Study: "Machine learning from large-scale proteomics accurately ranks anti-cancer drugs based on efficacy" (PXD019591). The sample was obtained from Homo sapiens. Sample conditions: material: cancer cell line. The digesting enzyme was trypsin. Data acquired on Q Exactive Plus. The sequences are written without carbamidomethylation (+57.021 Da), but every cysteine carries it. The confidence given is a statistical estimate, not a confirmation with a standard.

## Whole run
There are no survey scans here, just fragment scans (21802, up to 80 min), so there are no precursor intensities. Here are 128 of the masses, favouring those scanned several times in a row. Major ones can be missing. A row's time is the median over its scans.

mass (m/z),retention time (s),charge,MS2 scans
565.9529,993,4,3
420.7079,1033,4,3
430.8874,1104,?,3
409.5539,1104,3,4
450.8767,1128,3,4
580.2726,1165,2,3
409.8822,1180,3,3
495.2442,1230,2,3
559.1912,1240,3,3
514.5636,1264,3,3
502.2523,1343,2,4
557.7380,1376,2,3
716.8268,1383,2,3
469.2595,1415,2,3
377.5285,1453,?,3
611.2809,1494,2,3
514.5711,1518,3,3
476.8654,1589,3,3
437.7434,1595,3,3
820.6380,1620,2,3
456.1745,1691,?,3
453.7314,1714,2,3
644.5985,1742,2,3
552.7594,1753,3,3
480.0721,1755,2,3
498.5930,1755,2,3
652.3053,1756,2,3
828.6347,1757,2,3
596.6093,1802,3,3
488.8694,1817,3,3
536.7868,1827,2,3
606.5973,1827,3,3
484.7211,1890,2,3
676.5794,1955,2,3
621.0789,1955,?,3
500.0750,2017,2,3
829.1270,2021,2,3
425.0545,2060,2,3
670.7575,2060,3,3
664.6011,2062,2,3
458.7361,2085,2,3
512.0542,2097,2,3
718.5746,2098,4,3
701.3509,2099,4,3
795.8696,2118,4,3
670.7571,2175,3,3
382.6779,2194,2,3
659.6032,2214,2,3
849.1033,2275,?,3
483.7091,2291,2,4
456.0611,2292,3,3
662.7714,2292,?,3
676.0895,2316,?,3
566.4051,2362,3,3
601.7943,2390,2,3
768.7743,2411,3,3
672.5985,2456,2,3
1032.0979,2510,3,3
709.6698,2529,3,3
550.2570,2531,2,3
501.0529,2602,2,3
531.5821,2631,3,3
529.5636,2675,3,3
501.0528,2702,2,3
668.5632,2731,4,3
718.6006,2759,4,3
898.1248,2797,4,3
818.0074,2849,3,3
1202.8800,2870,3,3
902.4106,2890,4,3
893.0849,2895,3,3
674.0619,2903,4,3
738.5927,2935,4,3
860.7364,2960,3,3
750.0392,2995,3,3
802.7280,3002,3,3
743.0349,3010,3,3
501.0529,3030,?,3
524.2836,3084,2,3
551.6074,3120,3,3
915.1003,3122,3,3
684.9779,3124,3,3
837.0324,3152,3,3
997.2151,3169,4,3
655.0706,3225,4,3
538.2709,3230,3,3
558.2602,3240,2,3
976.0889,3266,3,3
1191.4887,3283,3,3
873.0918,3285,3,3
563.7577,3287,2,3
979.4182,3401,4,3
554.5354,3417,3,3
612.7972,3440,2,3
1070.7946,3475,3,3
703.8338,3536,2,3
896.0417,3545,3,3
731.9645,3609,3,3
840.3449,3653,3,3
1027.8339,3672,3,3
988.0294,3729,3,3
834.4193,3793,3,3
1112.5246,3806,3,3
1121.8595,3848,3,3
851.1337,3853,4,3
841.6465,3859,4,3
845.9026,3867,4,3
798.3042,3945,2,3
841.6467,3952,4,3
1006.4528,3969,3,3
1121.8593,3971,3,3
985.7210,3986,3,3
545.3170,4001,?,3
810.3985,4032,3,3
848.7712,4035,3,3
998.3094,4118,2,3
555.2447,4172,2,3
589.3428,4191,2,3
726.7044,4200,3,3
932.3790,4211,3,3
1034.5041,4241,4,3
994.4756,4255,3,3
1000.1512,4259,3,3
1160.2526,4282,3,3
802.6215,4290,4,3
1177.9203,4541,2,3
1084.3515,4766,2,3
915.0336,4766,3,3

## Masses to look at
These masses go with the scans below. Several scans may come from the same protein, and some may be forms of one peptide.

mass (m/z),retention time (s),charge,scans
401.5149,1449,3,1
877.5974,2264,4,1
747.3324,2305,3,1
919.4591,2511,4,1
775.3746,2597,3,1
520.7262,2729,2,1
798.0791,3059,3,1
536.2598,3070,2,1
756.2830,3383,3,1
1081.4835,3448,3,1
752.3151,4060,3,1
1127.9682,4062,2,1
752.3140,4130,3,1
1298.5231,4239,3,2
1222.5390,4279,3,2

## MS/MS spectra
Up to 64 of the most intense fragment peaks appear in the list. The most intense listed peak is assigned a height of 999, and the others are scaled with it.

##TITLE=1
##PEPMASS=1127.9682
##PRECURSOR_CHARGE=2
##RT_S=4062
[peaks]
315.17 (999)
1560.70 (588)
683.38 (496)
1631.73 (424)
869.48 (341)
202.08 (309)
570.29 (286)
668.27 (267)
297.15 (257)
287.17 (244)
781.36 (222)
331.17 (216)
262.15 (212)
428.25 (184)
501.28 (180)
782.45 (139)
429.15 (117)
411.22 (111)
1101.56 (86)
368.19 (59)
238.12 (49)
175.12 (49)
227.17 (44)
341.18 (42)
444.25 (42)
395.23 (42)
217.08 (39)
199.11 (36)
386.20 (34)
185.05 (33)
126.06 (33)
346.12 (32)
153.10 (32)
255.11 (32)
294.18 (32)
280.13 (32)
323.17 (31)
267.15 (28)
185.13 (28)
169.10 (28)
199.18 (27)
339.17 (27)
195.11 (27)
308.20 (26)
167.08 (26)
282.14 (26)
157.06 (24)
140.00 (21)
Peptide call: NSLLAGGDDDTMSVIS[Phospho]GIS[Phospho]SR (prob. 0.80); alternatively NSLLAGGDDDTMSVIS[Phospho]GISS[Phospho]R (prob. 0.15)
These differ only in where the modification sits.
Source protein: Cohesin subunit SA-2 (STAG2, Q8N3U4)
Labelled peaks for the leading candidate: 175.12 (y1), 185.05 (b2-NH3), 185.13 (internal LA), 199.18 (internal LL-CO), 202.08 (b2), 217.08 (internal DT), 227.17 (internal LL), 262.15 (y2), 287.17 (a3), 297.15 (b3-H2O), 315.17 (b3), 331.17 (y3-H3PO4), 411.22 (b4-NH3), 428.25 (b4), 429.15 (y3), 444.25 (y4-H3PO4), 501.28 (y5-H3PO4), 668.27 (y6-H3PO4), 781.36 (y7-H3PO4)

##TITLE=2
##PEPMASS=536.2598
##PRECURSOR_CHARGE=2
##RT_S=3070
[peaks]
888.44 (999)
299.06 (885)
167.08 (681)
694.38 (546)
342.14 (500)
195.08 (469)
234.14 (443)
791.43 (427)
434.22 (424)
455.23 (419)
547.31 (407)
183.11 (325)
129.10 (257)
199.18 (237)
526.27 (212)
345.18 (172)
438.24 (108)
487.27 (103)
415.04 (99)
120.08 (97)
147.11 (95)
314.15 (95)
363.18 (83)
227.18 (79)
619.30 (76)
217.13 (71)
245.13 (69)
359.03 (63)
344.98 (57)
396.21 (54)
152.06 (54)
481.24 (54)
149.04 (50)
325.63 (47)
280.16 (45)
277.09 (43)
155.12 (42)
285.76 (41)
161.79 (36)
Peptide call: LS[Phospho]PFLAESK (prob. 0.99)
Source protein: Trinucleotide repeat-containing gene 18 protein (TNRC18, O15417)
Labelled peaks: 120.08 (F immonium), 129.10 (y1-H2O), 147.11 (y1), 183.11 (b2-H3PO4), 234.14 (y2), 280.16 (b3-H3PO4), 345.18 (y3-H2O), 363.18 (y3), 396.21 (y7²⁺), 434.22 (y4), 487.27 (precursor-H3PO4²⁺), 547.31 (y5), 694.38 (y6), 791.43 (y7)

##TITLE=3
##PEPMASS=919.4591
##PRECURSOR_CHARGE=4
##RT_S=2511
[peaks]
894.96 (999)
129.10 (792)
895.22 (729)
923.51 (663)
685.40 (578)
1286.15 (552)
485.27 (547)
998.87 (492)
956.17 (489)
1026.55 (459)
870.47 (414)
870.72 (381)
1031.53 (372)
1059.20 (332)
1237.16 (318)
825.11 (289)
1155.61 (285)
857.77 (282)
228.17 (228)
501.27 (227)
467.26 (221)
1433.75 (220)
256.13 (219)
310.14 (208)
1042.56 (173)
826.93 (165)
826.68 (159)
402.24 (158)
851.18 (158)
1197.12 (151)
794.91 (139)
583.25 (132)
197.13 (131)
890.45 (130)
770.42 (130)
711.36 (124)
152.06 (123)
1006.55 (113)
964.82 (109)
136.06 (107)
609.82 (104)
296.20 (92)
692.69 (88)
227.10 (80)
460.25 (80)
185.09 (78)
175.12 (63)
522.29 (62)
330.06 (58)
Peptide call: SSVKT[Phospho]PEPVVPTAPELRPSTSTDRPVT[Phospho]PKPTSR (prob. 0.30); alternatively S[Phospho]SVKTPEPVVPTAPELRPSTSTDRPVT[Phospho]PKPTSR (prob. 0.20); alternatively SS[Phospho]VKTPEPVVPTAPELRPSTSTDRPVT[Phospho]PKPTSR (prob. 0.15)
These differ only in where the modification sits.
Source protein: Mediator of DNA damage checkpoint protein 1 (MDC1, Q14676), if the peptide is right
Labelled peaks for the leading candidate: 175.12 (y1), 185.09 (internal PS), 197.13 (internal PV), 227.10 (internal PE), 228.17 (internal VK), 256.13 (b3-H2O), 296.20 (internal PVV), 402.24 (b4), 460.25 (y4), 485.27 (b5-H3PO4), 522.29 (internal PEPVV), 583.25 (b5), 609.82 (y10²⁺), 685.40 (y6), 692.69 (y18³⁺), 711.36 (b7-H3PO4), 851.18 (y30⁴⁺), 857.77 (y23³⁺), 894.96 (precursor-H3PO4⁴⁺), 895.22 (precursor-H3PO4⁴⁺ iso1), 956.17 (y26³⁺), 1006.55 (b10-H3PO4), 1031.53 (y28³⁺), 1237.16 (y23-H3PO4²⁺), 1286.15 (y23²⁺), 1433.75 (y26²⁺)

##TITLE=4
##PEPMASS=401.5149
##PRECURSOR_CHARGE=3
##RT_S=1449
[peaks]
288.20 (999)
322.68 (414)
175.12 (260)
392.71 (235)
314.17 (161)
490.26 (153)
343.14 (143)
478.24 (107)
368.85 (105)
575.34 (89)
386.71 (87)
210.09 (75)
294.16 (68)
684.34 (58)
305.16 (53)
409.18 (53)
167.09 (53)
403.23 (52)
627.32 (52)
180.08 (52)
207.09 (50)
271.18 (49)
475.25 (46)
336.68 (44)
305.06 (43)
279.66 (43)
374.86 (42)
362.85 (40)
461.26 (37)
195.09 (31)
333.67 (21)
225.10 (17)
Peptide call: HS[Phospho]LTGHSDIR (prob. 0.98)
Source protein: Serine/threonine-protein kinase SIK3 (SIK3, Q9Y2K2)
Labelled peaks: 167.09 (internal GH-CO), 175.12 (y1), 195.09 (internal GH), 207.09 (b2-H3PO4), 225.10 (internal HS), 271.18 (y2-NH3), 288.20 (y2), 305.06 (b2), 305.16 (y5-H2O²⁺), 333.67 (y6-H2O²⁺), 368.85 (precursor-H3PO4³⁺), 403.23 (y3), 409.18 (b8-H3PO4²⁺), 478.24 (b5-H3PO4), 490.26 (y4), 627.32 (y5), 684.34 (y6)

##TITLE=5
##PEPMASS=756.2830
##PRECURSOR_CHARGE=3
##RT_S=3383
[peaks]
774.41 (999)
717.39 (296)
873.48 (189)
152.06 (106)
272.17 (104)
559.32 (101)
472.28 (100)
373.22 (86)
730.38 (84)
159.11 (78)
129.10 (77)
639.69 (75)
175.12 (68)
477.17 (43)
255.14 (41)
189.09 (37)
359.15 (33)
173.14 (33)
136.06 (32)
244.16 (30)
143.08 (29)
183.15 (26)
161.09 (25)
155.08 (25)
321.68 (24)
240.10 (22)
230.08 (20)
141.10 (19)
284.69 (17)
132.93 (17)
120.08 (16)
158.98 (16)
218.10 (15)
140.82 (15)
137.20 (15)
Peptide call: TSS[Phospho]TCS[Phospho]NES[Phospho]LSVGGTSVTPR (prob. 0.25); alternatively TSS[Phospho]TCSNES[Phospho]LS[Phospho]VGGTSVTPR (prob. 0.15); alternatively TSST[Phospho]CS[Phospho]NES[Phospho]LSVGGTSVTPR (prob. 0.10); alternatively TSS[Phospho]TCS[Phospho]NESLS[Phospho]VGGTSVTPR (prob. 0.10)
These differ only in where the modification sits.
Source protein: TBC1 domain family member 4 (TBC1D4, O60343), if the peptide is right
Labelled peaks for the leading candidate: 161.09 (a2), 175.12 (y1), 189.09 (b2), 255.14 (y2-NH3), 272.17 (y2), 321.68 (y6-H2O²⁺), 359.15 (b4-H3PO4), 373.22 (y3), 472.28 (y4), 559.32 (y5), 717.39 (y7), 774.41 (y8), 873.48 (y9)

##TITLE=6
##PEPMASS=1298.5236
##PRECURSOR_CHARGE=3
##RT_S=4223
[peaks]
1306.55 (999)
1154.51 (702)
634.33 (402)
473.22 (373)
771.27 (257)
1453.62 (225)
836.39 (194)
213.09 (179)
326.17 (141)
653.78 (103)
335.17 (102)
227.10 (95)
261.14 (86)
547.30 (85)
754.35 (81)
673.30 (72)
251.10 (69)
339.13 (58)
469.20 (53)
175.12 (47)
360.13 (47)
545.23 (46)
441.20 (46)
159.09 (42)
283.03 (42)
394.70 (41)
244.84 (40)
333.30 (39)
Peptide call: DYS[Phospho]PGDS[Phospho]PPGTPPASPPSSAWQTFPEEDSDSPQFR (prob. 0.15); alternatively DYSPGDS[Phospho]PPGT[Phospho]PPASPPSSAWQTFPEEDSDSPQFR (prob. 0.10); alternatively DYSPGDS[Phospho]PPGTPPAS[Phospho]PPSSAWQTFPEEDSDSPQFR (prob. 0.10); alternatively DYS[Phospho]PGDSPPGT[Phospho]PPASPPSSAWQTFPEEDSDSPQFR (prob. 0.10)
These differ only in where the modification sits.
Source protein: TBC1 domain family member 4 (TBC1D4, O60343), if the peptide is right
Labelled peaks for the leading candidate: 159.09 (W immonium), 175.12 (y1), 227.10 (internal PE), 251.10 (a2), 547.30 (y4), 634.33 (y5), 653.78 (y11²⁺), 836.39 (y7), 1154.51 (y20²⁺), 1306.55 (y11), 1453.62 (y12)

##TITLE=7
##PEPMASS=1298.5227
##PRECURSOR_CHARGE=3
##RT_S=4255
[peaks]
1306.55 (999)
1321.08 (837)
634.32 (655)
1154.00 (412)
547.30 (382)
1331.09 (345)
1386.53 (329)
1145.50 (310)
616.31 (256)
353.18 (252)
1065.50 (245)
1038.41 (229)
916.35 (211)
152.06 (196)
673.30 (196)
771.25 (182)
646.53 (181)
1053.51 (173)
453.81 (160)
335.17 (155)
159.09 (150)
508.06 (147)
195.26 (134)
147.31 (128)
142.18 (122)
Peptide call: none found

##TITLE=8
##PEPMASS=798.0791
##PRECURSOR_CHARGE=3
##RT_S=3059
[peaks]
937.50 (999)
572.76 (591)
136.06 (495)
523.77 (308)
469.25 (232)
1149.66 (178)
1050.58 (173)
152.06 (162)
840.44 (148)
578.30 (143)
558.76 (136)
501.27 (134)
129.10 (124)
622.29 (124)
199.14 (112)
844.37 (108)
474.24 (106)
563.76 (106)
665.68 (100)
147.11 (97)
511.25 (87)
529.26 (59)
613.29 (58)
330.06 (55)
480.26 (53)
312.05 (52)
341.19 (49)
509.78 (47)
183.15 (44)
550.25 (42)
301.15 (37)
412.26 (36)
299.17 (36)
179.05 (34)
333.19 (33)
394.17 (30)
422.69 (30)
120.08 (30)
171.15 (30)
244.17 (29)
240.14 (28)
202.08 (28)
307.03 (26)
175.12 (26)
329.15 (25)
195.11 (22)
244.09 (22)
Peptide call: SPRPAS[Phospho]PASNVVVLPSGSTVYVK (prob. 0.85)
Source protein: BRCA2-interacting transcriptional repressor EMSY (EMSY, Q7Z589)
Labelled peaks: 129.10 (y1-H2O), 147.11 (y1), 171.15 (internal VV-CO), 199.14 (internal VV), 202.08 (internal SN), 301.15 (internal SNV), 329.15 (internal PSGS), 341.19 (b3), 412.26 (internal NVVV), 422.69 (b8²⁺), 469.25 (y9²⁺), 474.24 (b10-H3PO4²⁺), 523.77 (b11-H3PO4²⁺), 529.26 (internal PSGSTV), 563.76 (b11-H2O²⁺), 572.76 (b11²⁺), 578.30 (b6-H3PO4), 613.29 (b12-H2O²⁺), 622.29 (b12²⁺), 840.44 (y8), 844.37 (b8), 937.50 (y9), 1050.58 (y10), 1149.66 (y11)

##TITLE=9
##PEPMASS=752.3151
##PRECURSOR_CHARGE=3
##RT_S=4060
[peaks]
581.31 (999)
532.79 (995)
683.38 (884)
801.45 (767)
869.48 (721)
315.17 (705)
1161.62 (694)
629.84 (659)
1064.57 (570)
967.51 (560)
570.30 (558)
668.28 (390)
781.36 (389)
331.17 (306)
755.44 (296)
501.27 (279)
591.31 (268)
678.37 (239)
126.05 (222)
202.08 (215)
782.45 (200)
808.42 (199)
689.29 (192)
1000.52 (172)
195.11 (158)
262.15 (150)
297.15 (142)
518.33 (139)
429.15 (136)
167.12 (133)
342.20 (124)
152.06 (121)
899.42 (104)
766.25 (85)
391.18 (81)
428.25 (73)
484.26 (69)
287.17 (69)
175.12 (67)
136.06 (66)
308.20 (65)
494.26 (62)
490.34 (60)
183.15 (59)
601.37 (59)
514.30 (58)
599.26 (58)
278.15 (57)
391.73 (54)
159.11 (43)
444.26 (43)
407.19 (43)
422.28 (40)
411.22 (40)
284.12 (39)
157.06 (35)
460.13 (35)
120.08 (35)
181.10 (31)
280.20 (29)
Peptide call: NSLLAGGDDDTMSVIS[Phospho]GIS[Phospho]SR (prob. 0.95); alternatively NSLLAGGDDDTMSVIS[Phospho]GISS[Phospho]R (prob. 0.05)
These differ only in where the modification sits.
Source protein: Cohesin subunit SA-2 (STAG2, Q8N3U4)
Labelled peaks for the leading candidate: 175.12 (y1), 202.08 (b2), 262.15 (y2), 287.17 (a3), 297.15 (b3-H2O), 315.17 (b3), 331.17 (y3-H3PO4), 391.18 (y7-H3PO4²⁺), 411.22 (b4-NH3), 428.25 (b4), 429.15 (y3), 444.26 (y4-H3PO4), 501.27 (y5-H3PO4), 599.26 (y5), 668.28 (y6-H3PO4), 766.25 (y6), 781.36 (y7-H3PO4)

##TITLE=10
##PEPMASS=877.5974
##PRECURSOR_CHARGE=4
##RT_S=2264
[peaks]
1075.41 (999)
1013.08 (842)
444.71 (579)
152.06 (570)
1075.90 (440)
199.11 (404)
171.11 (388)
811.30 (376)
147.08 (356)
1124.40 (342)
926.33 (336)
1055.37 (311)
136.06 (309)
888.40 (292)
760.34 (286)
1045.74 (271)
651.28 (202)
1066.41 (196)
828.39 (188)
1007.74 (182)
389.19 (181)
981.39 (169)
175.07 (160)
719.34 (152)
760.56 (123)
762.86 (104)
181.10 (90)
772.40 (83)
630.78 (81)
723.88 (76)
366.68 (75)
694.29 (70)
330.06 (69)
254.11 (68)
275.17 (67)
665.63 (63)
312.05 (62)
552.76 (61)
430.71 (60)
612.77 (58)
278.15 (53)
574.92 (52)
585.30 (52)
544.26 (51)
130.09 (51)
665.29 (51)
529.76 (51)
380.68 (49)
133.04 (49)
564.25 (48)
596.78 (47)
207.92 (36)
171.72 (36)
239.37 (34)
Peptide call: SSPTPPHGYAHQPALMHSES[Phospho]MEEDCSCEGAK (prob. 0.50); alternatively SSPTPPHGYAHQPALMHS[Phospho]ESMEEDCSCEGAK (prob. 0.35)
These differ only in where the modification sits.
Source protein: Serine/threonine-protein kinase SIK3 (SIK3, Q9Y2K2)
Labelled peaks for the leading candidate: 130.09 (y1-NH3), 133.04 (C(cam) immonium), 147.08 (a2), 175.07 (b2), 254.11 (b3-H2O), 275.17 (y3), 389.19 (internal PPHG), 564.25 (y5), 630.78 (b12²⁺), 651.28 (y6), 762.86 (b15-NH3²⁺), 811.30 (y7), 828.39 (b16-NH3²⁺), 926.33 (y8), 1045.74 (y27³⁺), 1055.37 (y9), 1075.41 (y19-H3PO4²⁺), 1124.40 (y19²⁺)

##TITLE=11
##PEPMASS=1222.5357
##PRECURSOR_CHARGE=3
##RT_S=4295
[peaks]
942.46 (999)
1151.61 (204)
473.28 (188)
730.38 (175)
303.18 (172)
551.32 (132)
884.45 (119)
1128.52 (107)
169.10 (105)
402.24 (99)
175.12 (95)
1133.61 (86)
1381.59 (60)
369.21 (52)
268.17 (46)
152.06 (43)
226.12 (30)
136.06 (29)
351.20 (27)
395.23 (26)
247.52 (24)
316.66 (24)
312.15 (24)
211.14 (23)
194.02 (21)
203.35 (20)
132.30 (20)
Peptide call: GPSPLVTMTPAVPAVT[Phospho]PVDEESS[Phospho]DGEPDQEAVQR (prob. 0.40); alternatively GPSPLVTMTPAVPAVT[Phospho]PVDEES[Phospho]SDGEPDQEAVQR (prob. 0.35); alternatively GPSPLVTMTPAVPAVTPVDEES[Phospho]S[Phospho]DGEPDQEAVQR (prob. 0.15)
These differ only in where the modification sits.
Source protein: a variant or close relative of Serine/threonine-protein kinase SIK3 (SIK3, Q9Y2K2)
Labelled peaks for the leading candidate: 169.10 (internal PA), 175.12 (y1), 211.14 (internal PL), 268.17 (internal PAV), 303.18 (y2), 312.15 (internal PVD), 369.21 (internal TPAV), 395.23 (internal PSPL), 402.24 (y3), 473.28 (y4), 551.32 (b6), 730.38 (y6), 884.45 (b9), 942.46 (y8), 1128.52 (y10), 1133.61 (b12-H2O), 1151.61 (b12)

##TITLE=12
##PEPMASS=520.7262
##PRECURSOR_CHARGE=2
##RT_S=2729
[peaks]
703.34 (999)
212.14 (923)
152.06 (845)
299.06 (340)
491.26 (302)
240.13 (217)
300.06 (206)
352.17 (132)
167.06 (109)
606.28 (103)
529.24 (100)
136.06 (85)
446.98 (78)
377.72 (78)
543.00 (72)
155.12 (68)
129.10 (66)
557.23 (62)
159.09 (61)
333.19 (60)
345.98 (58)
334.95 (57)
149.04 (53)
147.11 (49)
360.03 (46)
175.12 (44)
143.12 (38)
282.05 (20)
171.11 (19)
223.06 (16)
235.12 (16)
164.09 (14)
Peptide call: GS[Phospho]LPDTGWK (prob. 0.99)
Source protein: Low-density lipoprotein receptor-related protein 4 (LRP4, O75096)
Labelled peaks: 129.10 (y1-H2O), 147.11 (y1), 159.09 (W immonium), 240.13 (b3-H3PO4), 333.19 (y2), 352.17 (y6²⁺), 491.26 (y4), 557.23 (internal PDTGW), 606.28 (y5), 703.34 (y6)

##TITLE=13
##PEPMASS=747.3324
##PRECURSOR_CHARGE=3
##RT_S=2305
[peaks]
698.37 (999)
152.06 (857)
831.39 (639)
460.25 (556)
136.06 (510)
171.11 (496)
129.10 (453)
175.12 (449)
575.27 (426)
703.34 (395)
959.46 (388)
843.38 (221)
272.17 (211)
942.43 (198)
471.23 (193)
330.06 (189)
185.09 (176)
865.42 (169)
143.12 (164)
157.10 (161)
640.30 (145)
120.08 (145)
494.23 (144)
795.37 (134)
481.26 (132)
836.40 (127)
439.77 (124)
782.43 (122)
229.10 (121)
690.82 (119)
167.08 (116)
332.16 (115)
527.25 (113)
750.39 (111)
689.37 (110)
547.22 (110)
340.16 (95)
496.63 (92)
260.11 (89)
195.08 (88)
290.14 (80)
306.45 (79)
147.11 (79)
Peptide call: VASPMNKS[Phospho]PSAMQQQDGLDR (prob. 0.45); alternatively VASPMNKSPS[Phospho]AMQQQDGLDR (prob. 0.25); alternatively VAS[Phospho]PMNKSPSAMQQQDGLDR (prob. 0.15)
These differ only in where the modification sits.
Source protein: TBC1 domain family member 4 (TBC1D4, O60343)
Labelled peaks for the leading candidate: 143.12 (a2), 171.11 (b2), 175.12 (y1), 290.14 (y2), 460.25 (y4), 471.23 (y8-H2O²⁺), 575.27 (y5), 703.34 (y6), 831.39 (y7), 942.43 (y8-NH3), 959.46 (y8)

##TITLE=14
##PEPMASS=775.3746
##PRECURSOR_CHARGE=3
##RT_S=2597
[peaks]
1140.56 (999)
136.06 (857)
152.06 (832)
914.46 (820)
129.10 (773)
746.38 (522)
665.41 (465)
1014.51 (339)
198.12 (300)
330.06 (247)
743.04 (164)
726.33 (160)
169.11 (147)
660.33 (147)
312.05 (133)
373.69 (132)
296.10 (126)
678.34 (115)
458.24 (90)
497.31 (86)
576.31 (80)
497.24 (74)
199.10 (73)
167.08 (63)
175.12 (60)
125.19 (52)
Peptide call: KS[Phospho]PFGGLGTMKPEPAPTSAGASR (prob. 0.55)
Source protein: Trinucleotide repeat-containing gene 18 protein (TNRC18, O15417), if the peptide is right
Labelled peaks: 175.12 (y1), 198.12 (b2-H3PO4), 296.10 (b2), 373.69 (y8²⁺), 458.24 (internal TMKP), 746.38 (y8), 914.46 (y10), 1140.56 (y12)

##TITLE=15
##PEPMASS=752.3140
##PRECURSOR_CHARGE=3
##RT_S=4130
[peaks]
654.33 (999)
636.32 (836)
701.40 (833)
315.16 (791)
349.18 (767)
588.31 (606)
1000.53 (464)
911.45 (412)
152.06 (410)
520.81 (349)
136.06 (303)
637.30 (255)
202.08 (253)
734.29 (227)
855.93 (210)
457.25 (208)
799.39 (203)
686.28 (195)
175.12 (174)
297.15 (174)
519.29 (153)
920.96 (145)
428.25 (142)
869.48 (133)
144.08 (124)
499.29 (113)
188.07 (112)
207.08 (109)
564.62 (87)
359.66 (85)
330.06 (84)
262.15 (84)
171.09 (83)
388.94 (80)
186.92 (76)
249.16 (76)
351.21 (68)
Same precursor as scan 9. A modification may sit on another residue here, which would move the fragments between the two sites. The peaks in common include that scan's b2, b3, b4, y1 and y2.
Peptide call: NSLLAGGDDDTMS[Phospho]VIS[Phospho]GISSR (prob. 0.75); alternatively NSLLAGGDDDT[Phospho]MSVIS[Phospho]GISSR (prob. 0.25)
These differ only in where the modification sits.
Source protein: Cohesin subunit SA-2 (STAG2, Q8N3U4)
Labelled peaks for the leading candidate: 175.12 (y1), 202.08 (b2), 262.15 (y2), 297.15 (b3-H2O), 315.16 (b3), 349.18 (y3), 428.25 (b4), 499.29 (b5), 519.29 (y5), 588.31 (y6-H3PO4), 686.28 (y6), 701.40 (y7-H3PO4)

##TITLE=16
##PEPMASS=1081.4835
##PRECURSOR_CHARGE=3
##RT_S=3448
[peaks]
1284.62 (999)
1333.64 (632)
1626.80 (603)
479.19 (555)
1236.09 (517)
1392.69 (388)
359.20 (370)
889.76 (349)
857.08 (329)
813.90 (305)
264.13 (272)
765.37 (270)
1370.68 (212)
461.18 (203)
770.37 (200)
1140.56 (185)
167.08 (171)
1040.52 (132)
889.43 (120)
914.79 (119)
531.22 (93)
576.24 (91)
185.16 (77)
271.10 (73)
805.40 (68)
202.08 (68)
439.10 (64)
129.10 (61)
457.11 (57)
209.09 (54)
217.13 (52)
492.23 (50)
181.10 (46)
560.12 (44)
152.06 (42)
Peptide call: [Gln->pyro-Glu]-QPSNS[Phospho]PPPMSSAMIQPHGAASSSQFQGLPSR (prob. 0.40); alternatively [Gln->pyro-Glu]-QPS[Phospho]NSPPPMSSAMIQPHGAASSSQFQGLPSR (prob. 0.15)
These differ only in where the modification sits.
Source protein: Serine/threonine-protein kinase SIK3 (SIK3, Q9Y2K2), if the peptide is right
Labelled peaks for the leading candidate: 181.10 (a2), 202.08 (internal SN), 209.09 (b2), 359.20 (y3), 479.19 (b5-H3PO4), 576.24 (b6-H3PO4), 765.37 (y15²⁺), 805.40 (y16-NH3²⁺), 813.90 (y16²⁺), 1333.64 (y26²⁺), 1392.69 (y14), 1626.80 (y16)

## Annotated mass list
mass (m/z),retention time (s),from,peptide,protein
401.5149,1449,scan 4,HS[Phospho]LTGHSDIR,SIK3
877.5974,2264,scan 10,SSPTPPHGYAHQPALMHSES[Phospho]MEEDCSCEGAK (site uncertain),SIK3
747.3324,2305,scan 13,VASPMNKS[Phospho]PSAMQQQDGLDR (site uncertain),TBC1D4
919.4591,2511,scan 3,SSVKT[Phospho]PEPVVPTAPELRPSTSTDRPVT[Phospho]PKPTSR (only a guess),"MDC1, if the peptide is right"
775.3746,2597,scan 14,KS[Phospho]PFGGLGTMKPEPAPTSAGASR (uncertain),"TNRC18, if the peptide is right"
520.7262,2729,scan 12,GS[Phospho]LPDTGWK,LRP4
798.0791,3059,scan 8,SPRPAS[Phospho]PASNVVVLPSGSTVYVK,EMSY
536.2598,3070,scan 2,LS[Phospho]PFLAESK,TNRC18
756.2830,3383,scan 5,TSS[Phospho]TCS[Phospho]NES[Phospho]LSVGGTSVTPR (only a guess),"TBC1D4, if the peptide is right"
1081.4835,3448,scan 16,[Gln->pyro-Glu]-QPSNS[Phospho]PPPMSSAMIQPHGAASSSQFQGLPSR (only a guess),"SIK3, if the peptide is right"
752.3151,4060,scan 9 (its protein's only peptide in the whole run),NSLLAGGDDDTMSVIS[Phospho]GIS[Phospho]SR (site uncertain),STAG2 (rests on one peptide)
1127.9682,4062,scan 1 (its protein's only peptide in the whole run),NSLLAGGDDDTMSVIS[Phospho]GIS[Phospho]SR (site uncertain),STAG2 (rests on one peptide)
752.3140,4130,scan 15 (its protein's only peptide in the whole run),NSLLAGGDDDTMS[Phospho]VIS[Phospho]GISSR (site uncertain),STAG2 (rests on one peptide)
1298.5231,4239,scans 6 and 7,DYS[Phospho]PGDS[Phospho]PPGTPPASPPSSAWQTFPEEDSDSPQFR (only a guess),"TBC1D4, if the peptide is right"
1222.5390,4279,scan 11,GPSPLVTMTPAVPAVT[Phospho]PVDEESS[Phospho]DGEPDQEAVQR (site uncertain),a variant or close relative of SIK3

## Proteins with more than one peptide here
- Scans 4, 10 and 11: 3 peptides of Serine/threonine-protein kinase SIK3 (SIK3, Q9Y2K2) or of its close relatives. Scan 16 may belong here too.